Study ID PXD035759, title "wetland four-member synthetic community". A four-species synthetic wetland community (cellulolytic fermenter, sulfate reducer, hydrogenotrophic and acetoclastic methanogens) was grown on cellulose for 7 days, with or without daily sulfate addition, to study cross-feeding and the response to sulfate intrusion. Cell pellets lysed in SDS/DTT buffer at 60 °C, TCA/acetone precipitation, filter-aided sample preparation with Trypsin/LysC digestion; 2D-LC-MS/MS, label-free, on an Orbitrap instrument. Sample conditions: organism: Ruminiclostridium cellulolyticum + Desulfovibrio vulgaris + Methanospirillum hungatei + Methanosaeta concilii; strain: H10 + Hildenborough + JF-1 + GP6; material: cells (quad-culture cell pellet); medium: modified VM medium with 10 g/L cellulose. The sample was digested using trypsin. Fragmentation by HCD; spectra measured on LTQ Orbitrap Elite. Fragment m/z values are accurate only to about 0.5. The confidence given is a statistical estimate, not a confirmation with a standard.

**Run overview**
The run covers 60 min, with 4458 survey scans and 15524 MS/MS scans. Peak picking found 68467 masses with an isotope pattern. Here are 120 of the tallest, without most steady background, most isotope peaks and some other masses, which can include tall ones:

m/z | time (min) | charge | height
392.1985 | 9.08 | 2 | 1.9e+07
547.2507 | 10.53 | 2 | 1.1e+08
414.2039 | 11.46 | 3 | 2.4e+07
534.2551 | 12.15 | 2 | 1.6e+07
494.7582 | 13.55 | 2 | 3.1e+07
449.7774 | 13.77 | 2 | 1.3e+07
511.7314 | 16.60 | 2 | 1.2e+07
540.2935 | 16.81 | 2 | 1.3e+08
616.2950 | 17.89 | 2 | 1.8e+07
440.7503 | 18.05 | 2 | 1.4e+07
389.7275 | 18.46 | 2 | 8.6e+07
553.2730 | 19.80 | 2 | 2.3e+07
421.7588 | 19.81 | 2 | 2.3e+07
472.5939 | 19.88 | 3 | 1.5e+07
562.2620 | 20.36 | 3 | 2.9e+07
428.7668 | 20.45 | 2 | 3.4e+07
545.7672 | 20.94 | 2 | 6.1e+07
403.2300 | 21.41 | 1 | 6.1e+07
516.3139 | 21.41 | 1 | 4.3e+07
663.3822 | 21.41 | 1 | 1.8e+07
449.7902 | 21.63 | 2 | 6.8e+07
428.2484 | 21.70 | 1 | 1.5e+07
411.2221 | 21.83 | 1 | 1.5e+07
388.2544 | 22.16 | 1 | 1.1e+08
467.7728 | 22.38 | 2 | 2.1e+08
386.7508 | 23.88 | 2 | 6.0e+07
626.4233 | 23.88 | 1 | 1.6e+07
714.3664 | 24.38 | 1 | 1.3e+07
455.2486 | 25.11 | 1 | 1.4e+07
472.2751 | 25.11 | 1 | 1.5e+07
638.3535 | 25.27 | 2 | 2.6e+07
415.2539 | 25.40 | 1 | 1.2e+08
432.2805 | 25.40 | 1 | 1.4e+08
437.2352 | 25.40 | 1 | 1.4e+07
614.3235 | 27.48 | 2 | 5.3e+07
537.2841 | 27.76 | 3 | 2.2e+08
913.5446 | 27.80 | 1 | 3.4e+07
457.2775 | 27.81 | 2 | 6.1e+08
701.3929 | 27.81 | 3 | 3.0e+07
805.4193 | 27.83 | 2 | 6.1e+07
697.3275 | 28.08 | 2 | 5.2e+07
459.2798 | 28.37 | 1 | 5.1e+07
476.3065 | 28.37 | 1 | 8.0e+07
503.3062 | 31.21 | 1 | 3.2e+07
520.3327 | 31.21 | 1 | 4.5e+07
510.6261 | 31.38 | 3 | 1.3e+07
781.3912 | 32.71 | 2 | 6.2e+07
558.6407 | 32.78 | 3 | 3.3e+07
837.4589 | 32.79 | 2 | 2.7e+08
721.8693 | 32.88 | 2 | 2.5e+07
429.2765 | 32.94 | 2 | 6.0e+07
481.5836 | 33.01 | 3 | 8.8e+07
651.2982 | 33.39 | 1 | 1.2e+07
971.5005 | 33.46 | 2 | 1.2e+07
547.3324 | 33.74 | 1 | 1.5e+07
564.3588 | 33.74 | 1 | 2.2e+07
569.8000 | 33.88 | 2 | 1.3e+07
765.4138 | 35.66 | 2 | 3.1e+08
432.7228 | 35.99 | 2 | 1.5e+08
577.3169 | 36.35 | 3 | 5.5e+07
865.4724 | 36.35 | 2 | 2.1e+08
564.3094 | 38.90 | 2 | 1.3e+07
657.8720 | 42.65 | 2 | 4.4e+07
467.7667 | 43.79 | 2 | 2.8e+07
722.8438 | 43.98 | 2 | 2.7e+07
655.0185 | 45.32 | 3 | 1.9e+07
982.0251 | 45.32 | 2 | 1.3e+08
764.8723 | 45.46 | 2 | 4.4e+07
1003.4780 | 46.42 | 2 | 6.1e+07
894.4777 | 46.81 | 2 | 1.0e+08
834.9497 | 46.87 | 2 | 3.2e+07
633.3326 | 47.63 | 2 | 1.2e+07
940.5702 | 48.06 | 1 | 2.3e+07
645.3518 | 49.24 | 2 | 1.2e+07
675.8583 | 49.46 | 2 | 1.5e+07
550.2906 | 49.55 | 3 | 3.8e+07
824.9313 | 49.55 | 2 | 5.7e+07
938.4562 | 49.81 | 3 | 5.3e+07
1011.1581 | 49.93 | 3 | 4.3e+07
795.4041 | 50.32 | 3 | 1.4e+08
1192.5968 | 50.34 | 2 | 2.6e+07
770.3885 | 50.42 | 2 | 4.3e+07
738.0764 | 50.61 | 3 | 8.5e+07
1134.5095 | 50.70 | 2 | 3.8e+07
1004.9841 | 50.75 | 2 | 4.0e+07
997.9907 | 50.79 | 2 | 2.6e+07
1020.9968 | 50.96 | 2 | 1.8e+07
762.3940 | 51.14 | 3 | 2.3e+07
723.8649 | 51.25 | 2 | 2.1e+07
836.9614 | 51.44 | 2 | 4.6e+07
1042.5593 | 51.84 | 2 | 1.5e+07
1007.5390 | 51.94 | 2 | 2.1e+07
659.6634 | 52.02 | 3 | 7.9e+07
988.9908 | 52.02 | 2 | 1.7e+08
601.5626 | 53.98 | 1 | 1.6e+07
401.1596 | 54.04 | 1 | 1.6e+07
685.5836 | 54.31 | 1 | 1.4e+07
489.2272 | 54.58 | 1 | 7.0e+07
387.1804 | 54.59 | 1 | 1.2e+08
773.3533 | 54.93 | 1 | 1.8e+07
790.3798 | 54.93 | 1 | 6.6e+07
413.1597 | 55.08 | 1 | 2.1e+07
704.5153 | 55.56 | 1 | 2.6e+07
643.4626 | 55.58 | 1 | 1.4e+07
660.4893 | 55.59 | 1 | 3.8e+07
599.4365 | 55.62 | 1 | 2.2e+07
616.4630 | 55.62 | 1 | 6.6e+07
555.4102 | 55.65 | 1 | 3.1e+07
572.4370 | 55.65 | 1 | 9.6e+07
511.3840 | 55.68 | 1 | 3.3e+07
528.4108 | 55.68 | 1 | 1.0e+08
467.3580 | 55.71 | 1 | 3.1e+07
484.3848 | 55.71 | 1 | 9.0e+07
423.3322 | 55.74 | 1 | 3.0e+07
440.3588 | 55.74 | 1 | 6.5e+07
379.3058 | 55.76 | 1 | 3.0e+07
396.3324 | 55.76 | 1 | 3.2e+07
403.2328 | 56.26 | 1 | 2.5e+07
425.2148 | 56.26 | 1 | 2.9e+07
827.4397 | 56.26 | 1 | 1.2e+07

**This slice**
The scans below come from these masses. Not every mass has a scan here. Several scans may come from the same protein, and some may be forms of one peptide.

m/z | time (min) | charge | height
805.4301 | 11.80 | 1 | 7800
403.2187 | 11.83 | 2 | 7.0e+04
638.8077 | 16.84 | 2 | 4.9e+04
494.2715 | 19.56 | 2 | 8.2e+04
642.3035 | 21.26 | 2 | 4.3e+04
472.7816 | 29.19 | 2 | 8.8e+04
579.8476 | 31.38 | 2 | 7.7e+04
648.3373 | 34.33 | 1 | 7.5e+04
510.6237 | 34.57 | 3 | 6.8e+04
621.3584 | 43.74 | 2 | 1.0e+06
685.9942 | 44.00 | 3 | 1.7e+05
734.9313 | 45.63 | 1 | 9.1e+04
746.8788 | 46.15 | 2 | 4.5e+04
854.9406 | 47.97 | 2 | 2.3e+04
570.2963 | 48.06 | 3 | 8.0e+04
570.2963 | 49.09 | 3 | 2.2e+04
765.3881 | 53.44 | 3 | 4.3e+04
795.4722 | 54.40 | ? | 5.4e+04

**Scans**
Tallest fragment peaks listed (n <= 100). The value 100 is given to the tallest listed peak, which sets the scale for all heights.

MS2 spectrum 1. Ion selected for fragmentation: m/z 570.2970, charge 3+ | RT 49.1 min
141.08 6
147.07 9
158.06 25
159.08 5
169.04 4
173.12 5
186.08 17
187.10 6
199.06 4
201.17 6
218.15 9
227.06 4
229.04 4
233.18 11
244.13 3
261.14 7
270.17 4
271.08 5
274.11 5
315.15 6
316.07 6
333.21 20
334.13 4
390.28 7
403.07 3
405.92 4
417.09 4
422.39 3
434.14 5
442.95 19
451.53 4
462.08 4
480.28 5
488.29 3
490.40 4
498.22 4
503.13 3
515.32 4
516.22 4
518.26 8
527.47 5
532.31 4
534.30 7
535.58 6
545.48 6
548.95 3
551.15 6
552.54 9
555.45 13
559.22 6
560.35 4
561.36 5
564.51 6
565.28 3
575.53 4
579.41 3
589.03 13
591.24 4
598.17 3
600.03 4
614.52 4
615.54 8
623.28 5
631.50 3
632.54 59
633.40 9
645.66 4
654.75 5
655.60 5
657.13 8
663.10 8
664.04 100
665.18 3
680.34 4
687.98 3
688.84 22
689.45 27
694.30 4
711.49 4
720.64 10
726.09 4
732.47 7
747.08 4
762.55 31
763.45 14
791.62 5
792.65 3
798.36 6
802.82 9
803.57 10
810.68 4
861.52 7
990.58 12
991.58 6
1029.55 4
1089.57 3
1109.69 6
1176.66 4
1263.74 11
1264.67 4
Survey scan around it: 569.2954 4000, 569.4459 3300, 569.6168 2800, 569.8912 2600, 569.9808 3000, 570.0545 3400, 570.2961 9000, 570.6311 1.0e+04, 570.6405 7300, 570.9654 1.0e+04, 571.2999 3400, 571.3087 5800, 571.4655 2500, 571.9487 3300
Proposed peptide: NAFISSVEETLKAGDK 99%
Protein: Histone family protein DNA-binding protein (Ccel_2424, B8I5L8)
Identified fragments: y1+ 147.07; y4+ 390.28; y5+ 518.26; y6+ 631.50; y7+ 732.47; y8+ 861.52; y9+ 990.58; y10+ 1089.57; y10++ 545.48; y11+ 1176.66; y11++ 589.03; y12+ 1263.74; y12++ 632.54; y13++ 688.84; y14++ 762.55; b2+ 186.08; b3+ 333.21; b5-H2O+ 515.32; a2+ 158.06; y9+ M+1 991.58; y12+ M+1 1264.67

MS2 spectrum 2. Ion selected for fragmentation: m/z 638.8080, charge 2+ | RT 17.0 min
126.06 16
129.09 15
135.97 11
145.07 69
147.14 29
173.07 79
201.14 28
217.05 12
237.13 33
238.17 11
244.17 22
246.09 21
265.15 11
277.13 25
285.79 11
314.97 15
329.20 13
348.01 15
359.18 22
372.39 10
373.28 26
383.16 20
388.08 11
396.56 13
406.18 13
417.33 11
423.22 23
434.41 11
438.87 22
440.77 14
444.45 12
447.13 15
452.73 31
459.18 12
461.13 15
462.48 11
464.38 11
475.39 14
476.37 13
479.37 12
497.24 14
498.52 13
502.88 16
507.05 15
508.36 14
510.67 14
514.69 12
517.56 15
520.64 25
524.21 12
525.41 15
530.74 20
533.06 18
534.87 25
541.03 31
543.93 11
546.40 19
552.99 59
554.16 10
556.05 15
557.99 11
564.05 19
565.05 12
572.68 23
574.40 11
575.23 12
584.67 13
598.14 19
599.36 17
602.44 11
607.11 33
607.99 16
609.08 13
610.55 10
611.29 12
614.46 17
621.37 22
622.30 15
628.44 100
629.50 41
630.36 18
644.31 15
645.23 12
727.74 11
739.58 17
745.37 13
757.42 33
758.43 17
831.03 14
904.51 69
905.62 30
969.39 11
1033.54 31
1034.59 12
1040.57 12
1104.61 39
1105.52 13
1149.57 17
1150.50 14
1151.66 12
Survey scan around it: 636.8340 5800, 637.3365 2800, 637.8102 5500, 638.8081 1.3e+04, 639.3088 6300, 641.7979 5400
Proposed peptide: TAAEM[Oxidation]EPGDIVK 99%
Protein: SpoVT/AbrB domain protein (Ccel_2785, B8I7L2)
Identified fragments: y1+ 147.14; y2+ 246.09; y3+ 359.18; y6+ 628.44; y7+ 757.42; y8+ 904.51; y8++ 452.73; y9+ 1033.54; y10+ 1104.61; y10++ 552.99; b2+ 173.07; b3+ 244.17; b4+ 373.28; a2+ 145.07; y6+ M+1 629.50; y7+ M+1 758.43; y8+ M+1 905.62; y9+ M+1 1034.59; y10+ M+1 1105.52

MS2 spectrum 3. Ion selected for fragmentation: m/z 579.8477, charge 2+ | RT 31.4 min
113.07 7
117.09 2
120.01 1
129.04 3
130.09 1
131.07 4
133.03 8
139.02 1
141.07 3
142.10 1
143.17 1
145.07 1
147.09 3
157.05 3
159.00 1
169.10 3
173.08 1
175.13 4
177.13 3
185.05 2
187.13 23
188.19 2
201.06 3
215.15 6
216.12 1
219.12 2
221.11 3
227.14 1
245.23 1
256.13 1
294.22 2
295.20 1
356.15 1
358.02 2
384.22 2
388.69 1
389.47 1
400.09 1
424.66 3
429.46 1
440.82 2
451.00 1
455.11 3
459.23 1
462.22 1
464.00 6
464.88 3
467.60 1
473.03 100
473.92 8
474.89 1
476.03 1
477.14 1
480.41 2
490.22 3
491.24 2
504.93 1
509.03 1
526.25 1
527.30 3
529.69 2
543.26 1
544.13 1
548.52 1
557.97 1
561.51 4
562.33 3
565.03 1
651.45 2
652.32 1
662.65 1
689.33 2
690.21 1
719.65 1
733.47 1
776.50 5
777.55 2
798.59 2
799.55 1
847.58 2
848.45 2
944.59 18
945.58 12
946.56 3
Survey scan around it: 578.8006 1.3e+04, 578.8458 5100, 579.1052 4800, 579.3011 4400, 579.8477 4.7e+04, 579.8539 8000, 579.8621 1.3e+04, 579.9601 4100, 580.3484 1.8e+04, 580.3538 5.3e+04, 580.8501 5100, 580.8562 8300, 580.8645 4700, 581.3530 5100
Proposed peptide: TIPASKAPVFK 99%
Protein: Histone family protein DNA-binding protein (Ccel_2424, B8I5L8)
Identified fragments: y1+ 147.09; y4+ 490.22; y5+ 561.51; y7+ 776.50; y9+ 944.59; y9++ 473.03; b2+ 215.15; y1-H2O+ 129.04; b9-NH3+ 848.45; a2+ 187.13; y7+ M+1 777.55; y9+ M+1 945.58

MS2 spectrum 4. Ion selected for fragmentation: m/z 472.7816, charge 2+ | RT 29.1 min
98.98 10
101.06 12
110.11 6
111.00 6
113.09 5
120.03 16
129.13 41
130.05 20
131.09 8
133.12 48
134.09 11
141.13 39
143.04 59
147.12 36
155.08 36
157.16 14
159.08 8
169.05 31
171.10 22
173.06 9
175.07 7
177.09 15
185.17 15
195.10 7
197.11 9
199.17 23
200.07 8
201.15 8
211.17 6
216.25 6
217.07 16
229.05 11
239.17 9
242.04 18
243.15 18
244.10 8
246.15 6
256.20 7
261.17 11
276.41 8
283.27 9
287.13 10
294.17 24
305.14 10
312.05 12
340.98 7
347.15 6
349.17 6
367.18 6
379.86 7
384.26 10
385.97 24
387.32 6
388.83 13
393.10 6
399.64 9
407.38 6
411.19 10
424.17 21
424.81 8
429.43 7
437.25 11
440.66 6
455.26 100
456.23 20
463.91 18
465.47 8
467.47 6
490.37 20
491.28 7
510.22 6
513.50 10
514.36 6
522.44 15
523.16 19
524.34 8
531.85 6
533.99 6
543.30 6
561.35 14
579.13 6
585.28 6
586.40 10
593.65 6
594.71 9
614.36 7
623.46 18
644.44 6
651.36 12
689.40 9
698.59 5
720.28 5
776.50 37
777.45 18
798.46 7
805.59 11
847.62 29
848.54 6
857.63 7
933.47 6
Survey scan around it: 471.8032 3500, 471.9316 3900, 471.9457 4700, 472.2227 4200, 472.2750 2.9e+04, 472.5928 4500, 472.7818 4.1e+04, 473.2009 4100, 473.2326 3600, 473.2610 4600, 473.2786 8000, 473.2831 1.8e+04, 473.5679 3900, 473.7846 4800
Against scan 3, the neutral mass is about 214.13 Da lighter. The peaks in common include that scan's y1+, y4+, y5+ and y7+.
Proposed peptide: PASKAPVFK 99%
Protein: Histone family protein DNA-binding protein (Ccel_2424, B8I5L8)
Identified fragments: y1+ 147.12; y2+ 294.17; y4+ 490.37; y5+ 561.35; y6+ 689.40; y7+ 776.50; y7++ 388.83; y8+ 847.62; b2+ 169.05; b3+ 256.20; b4+ 384.26; b5+ 455.26; b7+ 651.36; b8+ 798.46; y1-H2O+ 129.13; y5-H2O+ 543.30; b4-NH3+ 367.18; b5-H2O+ 437.25; a2+ 141.13; precursor-H2O++ 463.91; immonium F 120.03; b5+ M+1 456.23; y4+ M+1 491.28; y7+ M+1 777.45; y8+ M+1 848.54

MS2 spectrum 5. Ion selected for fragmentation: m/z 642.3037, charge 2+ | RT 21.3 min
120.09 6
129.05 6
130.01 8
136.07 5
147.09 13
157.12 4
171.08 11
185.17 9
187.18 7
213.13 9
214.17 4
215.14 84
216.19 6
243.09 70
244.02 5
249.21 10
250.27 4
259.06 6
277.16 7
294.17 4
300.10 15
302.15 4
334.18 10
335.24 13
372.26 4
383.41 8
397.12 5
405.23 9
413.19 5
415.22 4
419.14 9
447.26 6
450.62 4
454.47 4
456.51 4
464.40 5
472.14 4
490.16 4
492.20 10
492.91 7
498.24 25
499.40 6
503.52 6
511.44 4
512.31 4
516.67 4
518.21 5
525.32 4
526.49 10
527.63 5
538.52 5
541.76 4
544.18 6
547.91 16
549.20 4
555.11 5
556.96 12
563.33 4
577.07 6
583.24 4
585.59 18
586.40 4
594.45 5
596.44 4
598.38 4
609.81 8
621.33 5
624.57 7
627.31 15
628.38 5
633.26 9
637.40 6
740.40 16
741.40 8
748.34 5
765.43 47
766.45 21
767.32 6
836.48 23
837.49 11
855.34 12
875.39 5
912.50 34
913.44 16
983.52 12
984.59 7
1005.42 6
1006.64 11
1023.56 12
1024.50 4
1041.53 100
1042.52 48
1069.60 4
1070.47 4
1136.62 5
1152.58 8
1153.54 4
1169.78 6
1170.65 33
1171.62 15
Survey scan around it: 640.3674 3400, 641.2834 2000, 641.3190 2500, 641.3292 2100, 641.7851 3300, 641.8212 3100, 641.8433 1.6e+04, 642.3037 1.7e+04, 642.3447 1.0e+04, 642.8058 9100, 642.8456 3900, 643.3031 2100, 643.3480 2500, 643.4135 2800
Proposed peptide: IEEGDLEYSTK 99%
Protein: S-layer-related duplication domain protein (MCON_2247, F4BXZ6, Methanothrix soehngenii)
Identified fragments: y1+ 147.09; y3+ 335.24; y4+ 498.24; y5+ 627.31; y6+ 740.40; y7+ 855.34; y8+ 912.50; y9+ 1041.53; y10+ 1170.65; b2+ 243.09; b3+ 372.26; b5+ 544.18; y1-NH3+ 130.01; y9-H2O+ 1023.56; y10-H2O+ 1152.58; a2+ 215.14; precursor-H2O++ 633.26; immonium Y 136.07; y4+ M+1 499.40; y5+ M+1 628.38; y6+ M+1 741.40; y8+ M+1 913.44; y9+ M+1 1042.52; y10+ M+1 1171.62

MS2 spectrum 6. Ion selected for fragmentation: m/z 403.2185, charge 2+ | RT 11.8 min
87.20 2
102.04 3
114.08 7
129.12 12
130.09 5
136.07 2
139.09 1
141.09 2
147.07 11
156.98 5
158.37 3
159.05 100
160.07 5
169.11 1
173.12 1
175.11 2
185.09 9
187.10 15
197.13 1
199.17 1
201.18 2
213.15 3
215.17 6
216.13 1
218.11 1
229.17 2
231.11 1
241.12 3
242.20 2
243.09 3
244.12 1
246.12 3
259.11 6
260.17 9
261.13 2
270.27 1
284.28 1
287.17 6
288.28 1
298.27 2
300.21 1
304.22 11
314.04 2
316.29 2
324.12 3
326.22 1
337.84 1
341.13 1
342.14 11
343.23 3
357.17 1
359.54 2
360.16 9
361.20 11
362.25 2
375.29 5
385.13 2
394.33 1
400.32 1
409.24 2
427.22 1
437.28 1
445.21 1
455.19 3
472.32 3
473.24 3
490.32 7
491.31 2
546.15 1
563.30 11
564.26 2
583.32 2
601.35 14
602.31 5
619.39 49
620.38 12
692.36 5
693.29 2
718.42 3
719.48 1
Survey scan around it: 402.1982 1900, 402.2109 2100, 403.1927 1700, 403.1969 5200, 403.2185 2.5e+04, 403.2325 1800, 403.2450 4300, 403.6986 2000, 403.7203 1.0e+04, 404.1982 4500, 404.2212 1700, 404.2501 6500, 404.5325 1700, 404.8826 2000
Proposed peptide: SVEETLK 99%
Protein: Histone family protein DNA-binding protein (Ccel_2424, B8I5L8)
Identified fragments: y1+ 147.07; y2+ 260.17; y3+ 361.20; y4+ 490.32; y5+ 619.39; y6+ 718.42; y6++ 360.16; b2+ 187.10; y1-H2O+ 129.12; y2-NH3+ 243.09; y4-H2O+ 472.32; y5-H2O+ 601.35; a2+ 159.05; y3+ M+1 362.25; y4+ M+1 491.31; y5+ M+1 620.38; y6+ M+1 719.48

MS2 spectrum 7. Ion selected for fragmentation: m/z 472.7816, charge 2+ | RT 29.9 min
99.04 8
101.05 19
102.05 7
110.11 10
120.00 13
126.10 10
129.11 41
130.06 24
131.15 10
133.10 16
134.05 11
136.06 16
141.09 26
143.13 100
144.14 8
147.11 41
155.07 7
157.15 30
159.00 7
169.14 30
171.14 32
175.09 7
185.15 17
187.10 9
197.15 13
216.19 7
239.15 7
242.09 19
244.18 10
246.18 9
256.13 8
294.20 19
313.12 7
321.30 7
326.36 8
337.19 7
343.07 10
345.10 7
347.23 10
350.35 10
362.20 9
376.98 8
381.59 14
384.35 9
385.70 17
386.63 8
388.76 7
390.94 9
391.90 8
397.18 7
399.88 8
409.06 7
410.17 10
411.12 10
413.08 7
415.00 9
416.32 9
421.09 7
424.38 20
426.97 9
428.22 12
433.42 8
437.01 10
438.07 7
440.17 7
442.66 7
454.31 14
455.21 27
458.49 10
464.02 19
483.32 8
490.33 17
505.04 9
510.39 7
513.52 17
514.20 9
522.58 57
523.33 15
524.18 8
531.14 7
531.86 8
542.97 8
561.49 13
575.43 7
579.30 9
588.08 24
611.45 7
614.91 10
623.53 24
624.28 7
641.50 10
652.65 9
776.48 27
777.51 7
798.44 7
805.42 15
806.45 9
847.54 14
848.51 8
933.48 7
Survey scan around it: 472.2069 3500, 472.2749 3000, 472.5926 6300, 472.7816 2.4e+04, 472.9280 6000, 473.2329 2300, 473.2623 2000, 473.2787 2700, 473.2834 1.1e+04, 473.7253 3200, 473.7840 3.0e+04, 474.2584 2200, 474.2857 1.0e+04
Same precursor as scan 4. Shared peaks include that scan's b8+, y1+, y2+, y4+, y5+, y7+, y7++ and y8+.
Proposed peptide: PASKAPVFK 99%
Protein: Histone family protein DNA-binding protein (Ccel_2424, B8I5L8)
Identified fragments: y1+ 147.11; y2+ 294.20; y4+ 490.33; y5+ 561.49; y7+ 776.48; y7++ 388.76; y8+ 847.54; y8++ 424.38; b2+ 169.14; b3+ 256.13; b5+ 455.21; b8+ 798.44; y1-H2O+ 129.11; b3-NH3+ 239.15; a2+ 141.09; precursor-H2O++ 464.02; immonium F 120.00; y7+ M+1 777.51; y8+ M+1 848.51

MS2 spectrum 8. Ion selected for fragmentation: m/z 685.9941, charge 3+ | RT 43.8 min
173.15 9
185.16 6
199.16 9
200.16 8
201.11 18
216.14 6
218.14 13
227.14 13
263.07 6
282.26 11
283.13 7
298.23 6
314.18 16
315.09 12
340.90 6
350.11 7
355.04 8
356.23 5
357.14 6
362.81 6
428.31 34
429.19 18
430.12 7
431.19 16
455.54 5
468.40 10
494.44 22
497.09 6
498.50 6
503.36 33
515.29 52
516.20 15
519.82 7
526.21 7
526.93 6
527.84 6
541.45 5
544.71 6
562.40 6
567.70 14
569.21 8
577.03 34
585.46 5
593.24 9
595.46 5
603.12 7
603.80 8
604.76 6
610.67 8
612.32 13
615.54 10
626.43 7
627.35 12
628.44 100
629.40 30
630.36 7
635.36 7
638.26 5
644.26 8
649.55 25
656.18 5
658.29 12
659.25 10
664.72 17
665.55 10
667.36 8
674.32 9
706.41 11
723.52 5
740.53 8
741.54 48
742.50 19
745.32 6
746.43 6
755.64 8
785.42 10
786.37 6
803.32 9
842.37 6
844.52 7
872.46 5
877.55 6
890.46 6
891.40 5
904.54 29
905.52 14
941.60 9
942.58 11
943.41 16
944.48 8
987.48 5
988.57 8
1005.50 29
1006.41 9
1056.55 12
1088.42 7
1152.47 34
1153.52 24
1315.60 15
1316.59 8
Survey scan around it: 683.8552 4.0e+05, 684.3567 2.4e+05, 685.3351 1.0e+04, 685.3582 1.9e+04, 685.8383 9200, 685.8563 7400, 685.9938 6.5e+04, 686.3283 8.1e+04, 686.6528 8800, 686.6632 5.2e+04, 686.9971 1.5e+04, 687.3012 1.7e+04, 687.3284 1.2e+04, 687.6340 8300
Proposed peptide: NTDHTSFSDM[Oxidation]YLLSPLAK 99%
Protein: Platelet-activating factor acetylhydrolase plasma/intracellular isoform II (Ccel_2227, B8I4R5)
Identified fragments: y2+ 218.14; y4+ 428.31; y5+ 515.29; y6+ 628.44; y7+ 741.54; y8+ 904.54; y11++ 627.35; b2+ 216.14; b5+ 569.21; b6+ 656.18; b7+ 803.32; b8+ 890.46; b9+ 1005.50; b9++ 503.36; b10+ 1152.47; b10++ 577.03; b11+ 1315.60; b11++ 658.29; y2-NH3+ 201.11; y7-H2O+ 723.52; b2-NH3+ 199.16; b6-H2O+ 638.26; b7-H2O+ 785.42; b8-H2O+ 872.46; b9-H2O++ 494.44; b10-H2O++ 567.70; b3-NH3+ or y3-NH3+ 314.18; y5+ M+1 516.20; y6+ M+1 629.40; y7+ M+1 742.50; y8+ M+1 905.52; b9+ M+1 1006.41; b10+ M+1 1153.52; b11+ M+1 1316.59

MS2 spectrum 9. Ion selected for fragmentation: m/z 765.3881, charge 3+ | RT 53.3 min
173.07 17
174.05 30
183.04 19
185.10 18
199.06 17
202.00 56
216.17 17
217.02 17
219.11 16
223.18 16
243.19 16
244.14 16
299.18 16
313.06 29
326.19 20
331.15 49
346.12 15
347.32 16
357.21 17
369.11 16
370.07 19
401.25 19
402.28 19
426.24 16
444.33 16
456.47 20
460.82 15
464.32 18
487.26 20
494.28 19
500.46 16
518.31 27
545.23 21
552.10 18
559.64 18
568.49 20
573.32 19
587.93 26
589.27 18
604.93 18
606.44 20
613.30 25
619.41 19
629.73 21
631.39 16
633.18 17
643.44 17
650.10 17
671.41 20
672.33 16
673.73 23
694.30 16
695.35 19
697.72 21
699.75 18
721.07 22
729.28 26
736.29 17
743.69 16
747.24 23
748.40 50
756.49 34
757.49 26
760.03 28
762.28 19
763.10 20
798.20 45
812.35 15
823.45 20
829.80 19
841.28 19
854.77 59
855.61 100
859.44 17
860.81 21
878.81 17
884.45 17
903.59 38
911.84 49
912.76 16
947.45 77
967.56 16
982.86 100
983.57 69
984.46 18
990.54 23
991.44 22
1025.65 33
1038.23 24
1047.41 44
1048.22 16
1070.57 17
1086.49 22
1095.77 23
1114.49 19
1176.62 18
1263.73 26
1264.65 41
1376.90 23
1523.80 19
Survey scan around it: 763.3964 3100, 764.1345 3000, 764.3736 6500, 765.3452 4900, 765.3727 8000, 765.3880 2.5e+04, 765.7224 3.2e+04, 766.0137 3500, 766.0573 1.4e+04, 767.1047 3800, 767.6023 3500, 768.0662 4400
Relative to scan 1, this peptide measures about 585.27 Da heavier. The peaks in common include that scan's y5+, y6+, y9+, y11+, y12+ and y14++.
Proposed peptide: NSEAALNAFISSVEETLKAGDK 99%
Protein: Histone family protein DNA-binding protein (Ccel_2424, B8I5L8)
Identified fragments: y5+ 518.31; y6+ 631.39; y9+ 990.54; y11+ 1176.62; y12+ 1263.73; y13+ 1376.90; y14+ 1523.80; y14++ 762.28; y15++ 798.20; y16++ 854.77; y17++ 911.84; y18++ 947.45; y19++ 982.86; y20++ 1047.41; b2+ 202.00; b3+ 331.15; b4+ 402.28; y2-H2O+ 244.14; b2-NH3+ 185.10; b3-H2O+ 313.06; a2+ 174.05

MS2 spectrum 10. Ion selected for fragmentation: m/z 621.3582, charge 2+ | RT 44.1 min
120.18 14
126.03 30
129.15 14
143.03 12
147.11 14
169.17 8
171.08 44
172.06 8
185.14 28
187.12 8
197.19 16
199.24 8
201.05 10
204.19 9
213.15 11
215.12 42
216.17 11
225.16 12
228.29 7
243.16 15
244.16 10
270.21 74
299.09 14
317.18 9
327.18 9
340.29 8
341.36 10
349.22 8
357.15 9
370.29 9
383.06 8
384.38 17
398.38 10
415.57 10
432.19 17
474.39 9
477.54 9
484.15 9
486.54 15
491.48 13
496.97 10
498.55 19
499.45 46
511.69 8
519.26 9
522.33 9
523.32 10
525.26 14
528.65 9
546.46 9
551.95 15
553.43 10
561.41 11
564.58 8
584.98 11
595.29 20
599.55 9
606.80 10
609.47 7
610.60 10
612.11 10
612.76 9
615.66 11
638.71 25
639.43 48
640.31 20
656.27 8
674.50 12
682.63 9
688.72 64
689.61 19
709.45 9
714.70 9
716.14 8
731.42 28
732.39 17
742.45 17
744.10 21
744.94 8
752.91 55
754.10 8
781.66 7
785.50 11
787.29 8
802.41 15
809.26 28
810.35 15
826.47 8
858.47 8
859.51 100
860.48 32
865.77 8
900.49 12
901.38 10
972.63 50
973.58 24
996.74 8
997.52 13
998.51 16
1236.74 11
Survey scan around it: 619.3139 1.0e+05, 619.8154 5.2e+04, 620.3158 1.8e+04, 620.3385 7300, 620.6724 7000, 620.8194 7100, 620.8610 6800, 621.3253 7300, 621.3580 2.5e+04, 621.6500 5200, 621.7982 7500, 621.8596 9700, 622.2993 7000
Proposed peptide: LVNALQDLEVK 75%; else other 25%
Protein: DNA-directed RNA polymerase subunit Rpo1N (rpoA1, F4C0G4, Methanothrix soehngenii), if the peptide is right
Identified fragments: y1+ 147.11; y6+ 731.42; b2+ 213.15; b3+ 327.18; b4+ 398.38; b6+ 639.43; b9+ 996.74; y1-H2O+ 129.15; y2-H2O+ 228.29; y7-H2O+ 826.47; a2+ 185.14; a3+ 299.09; a4+ 370.29; b6+ M+1 640.31; y6+ M+1 732.39

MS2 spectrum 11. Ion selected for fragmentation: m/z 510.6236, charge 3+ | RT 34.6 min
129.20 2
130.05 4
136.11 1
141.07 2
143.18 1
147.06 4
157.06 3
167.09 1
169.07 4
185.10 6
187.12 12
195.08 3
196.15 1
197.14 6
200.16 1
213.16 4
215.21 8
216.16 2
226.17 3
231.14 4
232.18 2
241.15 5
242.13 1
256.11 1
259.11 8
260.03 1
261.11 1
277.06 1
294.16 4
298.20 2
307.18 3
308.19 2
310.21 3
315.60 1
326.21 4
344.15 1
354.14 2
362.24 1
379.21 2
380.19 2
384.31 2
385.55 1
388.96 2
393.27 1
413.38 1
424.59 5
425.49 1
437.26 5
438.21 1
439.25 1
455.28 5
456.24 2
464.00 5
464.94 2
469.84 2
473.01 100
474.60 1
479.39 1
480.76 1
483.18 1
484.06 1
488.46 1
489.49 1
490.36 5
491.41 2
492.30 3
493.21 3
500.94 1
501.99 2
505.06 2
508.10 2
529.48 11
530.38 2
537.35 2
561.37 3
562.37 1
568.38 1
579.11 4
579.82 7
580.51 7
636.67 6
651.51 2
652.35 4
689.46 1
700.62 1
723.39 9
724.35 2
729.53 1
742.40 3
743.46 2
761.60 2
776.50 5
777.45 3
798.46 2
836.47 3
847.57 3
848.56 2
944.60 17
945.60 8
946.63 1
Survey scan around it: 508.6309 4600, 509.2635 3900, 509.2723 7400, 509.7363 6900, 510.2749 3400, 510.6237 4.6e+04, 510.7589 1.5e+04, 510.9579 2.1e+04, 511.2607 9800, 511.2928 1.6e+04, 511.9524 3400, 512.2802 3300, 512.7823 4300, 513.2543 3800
Compared with scan 3, the neutral mass is about 371.17 Da heavier. The peaks in common include that scan's y1+, y4+, y5+, y7+, y9+ and y9++.
Proposed peptide: EEITIPASKAPVFK 99%
Protein: Histone family protein DNA-binding protein (Ccel_2424, B8I5L8)
Identified fragments: y1+ 147.06; y2+ 294.16; y4+ 490.36; y5+ 561.37; y7+ 776.50; y8+ 847.57; y9+ 944.60; y9++ 473.01; y10++ 529.48; b2+ 259.11; b2-H2O+ 241.15; b4-H2O+ 455.28; a2+ 231.14; b4-H2O+ M+1 456.24; y4+ M+1 491.41; y5+ M+1 562.37; y7+ M+1 777.45; y8+ M+1 848.56; y9+ M+1 945.60

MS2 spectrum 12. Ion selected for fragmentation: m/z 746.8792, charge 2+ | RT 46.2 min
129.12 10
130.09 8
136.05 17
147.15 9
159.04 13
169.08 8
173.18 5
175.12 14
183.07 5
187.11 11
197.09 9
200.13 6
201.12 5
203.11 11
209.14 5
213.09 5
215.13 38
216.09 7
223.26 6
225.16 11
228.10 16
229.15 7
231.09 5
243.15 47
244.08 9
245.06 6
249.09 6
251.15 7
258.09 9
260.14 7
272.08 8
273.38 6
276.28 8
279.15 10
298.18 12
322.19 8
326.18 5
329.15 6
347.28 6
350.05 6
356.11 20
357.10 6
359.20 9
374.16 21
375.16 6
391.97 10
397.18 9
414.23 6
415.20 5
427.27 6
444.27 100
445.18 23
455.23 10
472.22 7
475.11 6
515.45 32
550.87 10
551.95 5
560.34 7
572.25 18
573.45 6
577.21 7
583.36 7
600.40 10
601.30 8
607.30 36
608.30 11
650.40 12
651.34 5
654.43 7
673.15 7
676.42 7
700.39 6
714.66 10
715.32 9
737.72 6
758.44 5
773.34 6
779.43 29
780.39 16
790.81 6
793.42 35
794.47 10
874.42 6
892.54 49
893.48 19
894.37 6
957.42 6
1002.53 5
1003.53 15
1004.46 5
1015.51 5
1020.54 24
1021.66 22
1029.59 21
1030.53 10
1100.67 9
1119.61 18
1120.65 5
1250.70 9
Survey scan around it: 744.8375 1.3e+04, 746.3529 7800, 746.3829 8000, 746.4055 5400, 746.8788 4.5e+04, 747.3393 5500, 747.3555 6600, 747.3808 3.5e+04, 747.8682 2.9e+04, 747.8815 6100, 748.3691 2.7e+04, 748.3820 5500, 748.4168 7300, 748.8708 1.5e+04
Proposed peptide: ELMVQVWYPAEK 99%
Protein: Platelet-activating factor acetylhydrolase plasma/intracellular isoform II (Ccel_2227, B8I4R5)
Identified fragments: y1+ 147.15; y2+ 276.28; y3+ 347.28; y4+ 444.27; y5+ 607.30; y6+ 793.42; y6++ 397.18; y7+ 892.54; y8+ 1020.54; y9+ 1119.61; y9++ 560.34; y10+ 1250.70; b2+ 243.15; b3+ 374.16; b5+ 601.30; b6+ 700.39; y1-H2O+ 129.12; y2-H2O+ 258.09; y3-H2O+ 329.15; y4-NH3+ 427.27; y7-H2O+ 874.42; y8-H2O+ 1002.53; y8-NH3+ 1003.53; b2-H2O+ 225.16; b3-H2O+ 356.11; b4-H2O+ 455.23; b5-H2O+ 583.36; a2+ 215.13; immonium Y 136.05; immonium W 159.04; b3-H2O+ M+1 357.10; b3+ M+1 375.16; y4+ M+1 445.18; y5+ M+1 608.30; y6+ M+1 794.47; y7+ M+1 893.48; y8-NH3+ M+1 1004.46; y9+ M+1 1120.65

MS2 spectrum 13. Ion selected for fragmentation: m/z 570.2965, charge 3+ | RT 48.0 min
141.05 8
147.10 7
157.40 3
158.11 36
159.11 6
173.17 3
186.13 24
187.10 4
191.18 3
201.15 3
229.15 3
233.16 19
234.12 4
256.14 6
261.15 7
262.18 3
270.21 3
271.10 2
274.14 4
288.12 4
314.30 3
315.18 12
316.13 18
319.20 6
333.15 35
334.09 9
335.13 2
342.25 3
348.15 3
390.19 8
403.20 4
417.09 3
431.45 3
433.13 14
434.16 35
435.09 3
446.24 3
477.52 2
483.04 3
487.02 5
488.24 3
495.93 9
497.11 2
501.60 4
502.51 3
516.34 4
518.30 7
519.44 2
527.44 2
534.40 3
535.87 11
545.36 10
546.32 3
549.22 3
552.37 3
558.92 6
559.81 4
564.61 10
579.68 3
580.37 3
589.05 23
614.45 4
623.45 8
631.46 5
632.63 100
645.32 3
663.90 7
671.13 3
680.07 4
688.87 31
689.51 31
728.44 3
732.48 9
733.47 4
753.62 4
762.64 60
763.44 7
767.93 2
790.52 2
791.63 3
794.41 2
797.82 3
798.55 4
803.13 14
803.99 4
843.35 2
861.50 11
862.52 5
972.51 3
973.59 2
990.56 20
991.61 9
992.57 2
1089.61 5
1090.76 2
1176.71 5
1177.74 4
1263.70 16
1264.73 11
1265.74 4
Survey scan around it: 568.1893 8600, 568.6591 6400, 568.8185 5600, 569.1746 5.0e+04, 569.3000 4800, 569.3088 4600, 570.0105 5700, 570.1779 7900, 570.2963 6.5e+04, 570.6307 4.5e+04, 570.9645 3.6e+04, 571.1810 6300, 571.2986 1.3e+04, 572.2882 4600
Same precursor as scan 1. The peaks in common include that scan's y10+, y10++, y11+, y11++, y12+, y12++, y13++ and y14++.
Proposed peptide: NAFISSVEETLKAGDK 99%
Protein: Histone family protein DNA-binding protein (Ccel_2424, B8I5L8)
Identified fragments: y1+ 147.10; y3+ 319.20; y4+ 390.19; y5+ 518.30; y6+ 631.46; y7+ 732.48; y8+ 861.50; y8++ 431.45; y9+ 990.56; y9++ 495.93; y10+ 1089.61; y10++ 545.36; y11+ 1176.71; y11++ 589.05; y12+ 1263.70; y12++ 632.63; y13++ 688.87; y14++ 762.64; b2+ 186.13; b3+ 333.15; b4+ 446.24; y12-H2O++ 623.45; b3-H2O+ 315.18; a2+ 158.11; b3-NH3+ or y6++ 316.13; precursor-H2O+++ 564.61; y5+ M+1 519.44; y7+ M+1 733.47; y8+ M+1 862.52; y9+ M+1 991.61; y10+ M+1 1090.76; y11+ M+1 1177.74; y12+ M+1 1264.73

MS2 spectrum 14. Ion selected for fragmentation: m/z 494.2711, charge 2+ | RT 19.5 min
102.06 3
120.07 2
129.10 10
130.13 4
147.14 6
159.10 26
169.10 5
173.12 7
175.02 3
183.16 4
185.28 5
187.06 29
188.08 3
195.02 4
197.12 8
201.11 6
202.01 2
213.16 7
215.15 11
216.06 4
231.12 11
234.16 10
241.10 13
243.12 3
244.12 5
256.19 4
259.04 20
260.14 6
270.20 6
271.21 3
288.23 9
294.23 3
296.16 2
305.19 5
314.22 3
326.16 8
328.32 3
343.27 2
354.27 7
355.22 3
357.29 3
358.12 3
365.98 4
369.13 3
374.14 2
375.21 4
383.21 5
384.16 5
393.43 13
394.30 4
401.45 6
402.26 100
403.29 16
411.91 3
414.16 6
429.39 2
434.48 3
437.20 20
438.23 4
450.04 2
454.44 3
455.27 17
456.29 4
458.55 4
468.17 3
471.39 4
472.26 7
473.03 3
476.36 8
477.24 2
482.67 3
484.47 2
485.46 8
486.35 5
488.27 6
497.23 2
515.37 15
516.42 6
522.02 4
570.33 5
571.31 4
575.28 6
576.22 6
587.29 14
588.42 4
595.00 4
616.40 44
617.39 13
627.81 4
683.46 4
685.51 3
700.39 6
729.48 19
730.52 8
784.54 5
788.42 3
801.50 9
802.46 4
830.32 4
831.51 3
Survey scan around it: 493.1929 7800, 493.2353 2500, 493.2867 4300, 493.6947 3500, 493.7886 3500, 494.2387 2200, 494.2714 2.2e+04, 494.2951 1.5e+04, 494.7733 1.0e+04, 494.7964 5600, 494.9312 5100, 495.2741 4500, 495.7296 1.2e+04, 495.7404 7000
Relative to scan 11, this peptide measures about 542.32 Da lighter. The peaks in common include that scan's b2+ and y1+. Moved by the same mass: scan 11's y7+ to 234.16 (y2+ here), y8+ to 305.19 (y3+ here), y9+ to 402.26 (y4+ here).
Proposed peptide: EEITIPASK 99%
Protein: Histone family protein DNA-binding protein (Ccel_2424, B8I5L8)
Identified fragments: y1+ 147.14; y2+ 234.16; y3+ 305.19; y4+ 402.26; y5+ 515.37; y6+ 616.40; y7+ 729.48; b2+ 259.04; b6+ 683.46; y1-H2O+ 129.10; y3-NH3+ 288.23; b2-H2O+ 241.10; b3-H2O+ 354.27; b4-H2O+ 455.27; a1+ 102.06; a2+ 231.12; y4+ M+1 403.29; b4-H2O+ M+1 456.29; y5+ M+1 516.42; y6+ M+1 617.39; y7+ M+1 730.52

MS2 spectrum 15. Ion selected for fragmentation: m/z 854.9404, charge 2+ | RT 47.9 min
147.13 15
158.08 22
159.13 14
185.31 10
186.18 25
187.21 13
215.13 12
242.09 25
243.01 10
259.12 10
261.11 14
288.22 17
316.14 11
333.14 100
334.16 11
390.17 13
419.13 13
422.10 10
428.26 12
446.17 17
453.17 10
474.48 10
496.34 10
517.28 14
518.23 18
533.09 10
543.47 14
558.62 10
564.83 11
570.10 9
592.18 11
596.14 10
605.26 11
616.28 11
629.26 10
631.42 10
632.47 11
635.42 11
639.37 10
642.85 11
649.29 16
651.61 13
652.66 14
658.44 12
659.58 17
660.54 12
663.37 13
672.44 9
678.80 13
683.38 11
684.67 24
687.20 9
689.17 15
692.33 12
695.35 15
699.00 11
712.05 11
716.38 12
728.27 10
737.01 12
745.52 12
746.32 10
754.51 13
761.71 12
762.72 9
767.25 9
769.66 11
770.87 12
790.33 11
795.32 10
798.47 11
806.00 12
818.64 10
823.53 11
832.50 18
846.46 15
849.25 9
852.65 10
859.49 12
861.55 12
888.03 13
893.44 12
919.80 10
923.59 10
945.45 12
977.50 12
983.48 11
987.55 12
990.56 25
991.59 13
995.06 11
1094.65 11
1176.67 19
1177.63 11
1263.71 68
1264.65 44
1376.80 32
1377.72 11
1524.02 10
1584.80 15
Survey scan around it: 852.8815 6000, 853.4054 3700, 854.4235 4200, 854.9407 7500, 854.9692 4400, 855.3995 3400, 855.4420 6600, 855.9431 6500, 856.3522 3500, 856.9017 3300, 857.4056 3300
Same neutral mass as scan 13, at another charge and at about the same time. The peaks in common include that scan's y4+, y5+, y6+, y8+, y9+, y11+, y12+ and y12++.
Proposed peptide: NAFISSVEETLKAGDK 99%
Protein: Histone family protein DNA-binding protein (Ccel_2424, B8I5L8)
Identified fragments: y1+ 147.13; y4+ 390.17; y5+ 518.23; y6+ 631.42; y8+ 861.55; y9+ 990.56; y11+ 1176.67; y12+ 1263.71; y12++ 632.47; y13+ 1376.80; b2+ 186.18; b3+ 333.14; b4+ 446.17; b9+ 977.50; b3-NH3+ 316.14; b4-H2O+ 428.26; a2+ 158.08; y9+ M+1 991.59; y11+ M+1 1177.63; y12+ M+1 1264.65; y13+ M+1 1377.72

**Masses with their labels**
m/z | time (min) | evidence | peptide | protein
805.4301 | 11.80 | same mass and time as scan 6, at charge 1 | SVEETLK | Histone family protein DNA-binding protein (B8I5L8)
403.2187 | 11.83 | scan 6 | SVEETLK | Histone family protein DNA-binding protein (B8I5L8)
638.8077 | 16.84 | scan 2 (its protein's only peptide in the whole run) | TAAEM[Oxidation]EPGDIVK | SpoVT/AbrB domain protein (B8I7L2) (rests on one peptide)
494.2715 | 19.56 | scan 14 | EEITIPASK | Histone family protein DNA-binding protein (B8I5L8)
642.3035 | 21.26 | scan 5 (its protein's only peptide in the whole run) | IEEGDLEYSTK | S-layer-related duplication domain protein (F4BXZ6) (rests on one peptide)
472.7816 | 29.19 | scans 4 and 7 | PASKAPVFK | Histone family protein DNA-binding protein (B8I5L8)
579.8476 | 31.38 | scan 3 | TIPASKAPVFK | Histone family protein DNA-binding protein (B8I5L8)
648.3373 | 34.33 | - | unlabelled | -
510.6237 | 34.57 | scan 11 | EEITIPASKAPVFK | Histone family protein DNA-binding protein (B8I5L8)
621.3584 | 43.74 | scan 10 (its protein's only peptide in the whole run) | LVNALQDLEVK (uncertain) | rpoA1, if the peptide is right (rests on one peptide)
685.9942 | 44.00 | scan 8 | NTDHTSFSDM[Oxidation]YLLSPLAK | Platelet-activating factor acetylhydrolase plasma/intracellular isoform II (B8I4R5)
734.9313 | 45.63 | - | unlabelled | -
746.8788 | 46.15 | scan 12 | ELMVQVWYPAEK | Platelet-activating factor acetylhydrolase plasma/intracellular isoform II (B8I4R5)
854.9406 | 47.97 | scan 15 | NAFISSVEETLKAGDK | Histone family protein DNA-binding protein (B8I5L8)
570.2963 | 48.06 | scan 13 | NAFISSVEETLKAGDK | Histone family protein DNA-binding protein (B8I5L8)
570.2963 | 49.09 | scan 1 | NAFISSVEETLKAGDK | Histone family protein DNA-binding protein (B8I5L8)
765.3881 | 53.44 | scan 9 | NSEAALNAFISSVEETLKAGDK | Histone family protein DNA-binding protein (B8I5L8)
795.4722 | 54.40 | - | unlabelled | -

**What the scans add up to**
- Scans 1, 3, 4, 6, 7, 9, 11, 13, 14 and 15: 7 peptides of Histone family protein DNA-binding protein (Ccel_2424, B8I5L8). These scans cover residues 20-41 and 67-80 of its 91 residues.
- Scans 8 and 12: 2 peptides of Platelet-activating factor acetylhydrolase plasma/intracellular isoform II (Ccel_2227, B8I4R5). These scans cover residues 141-152 and 420-437 of its 488 residues.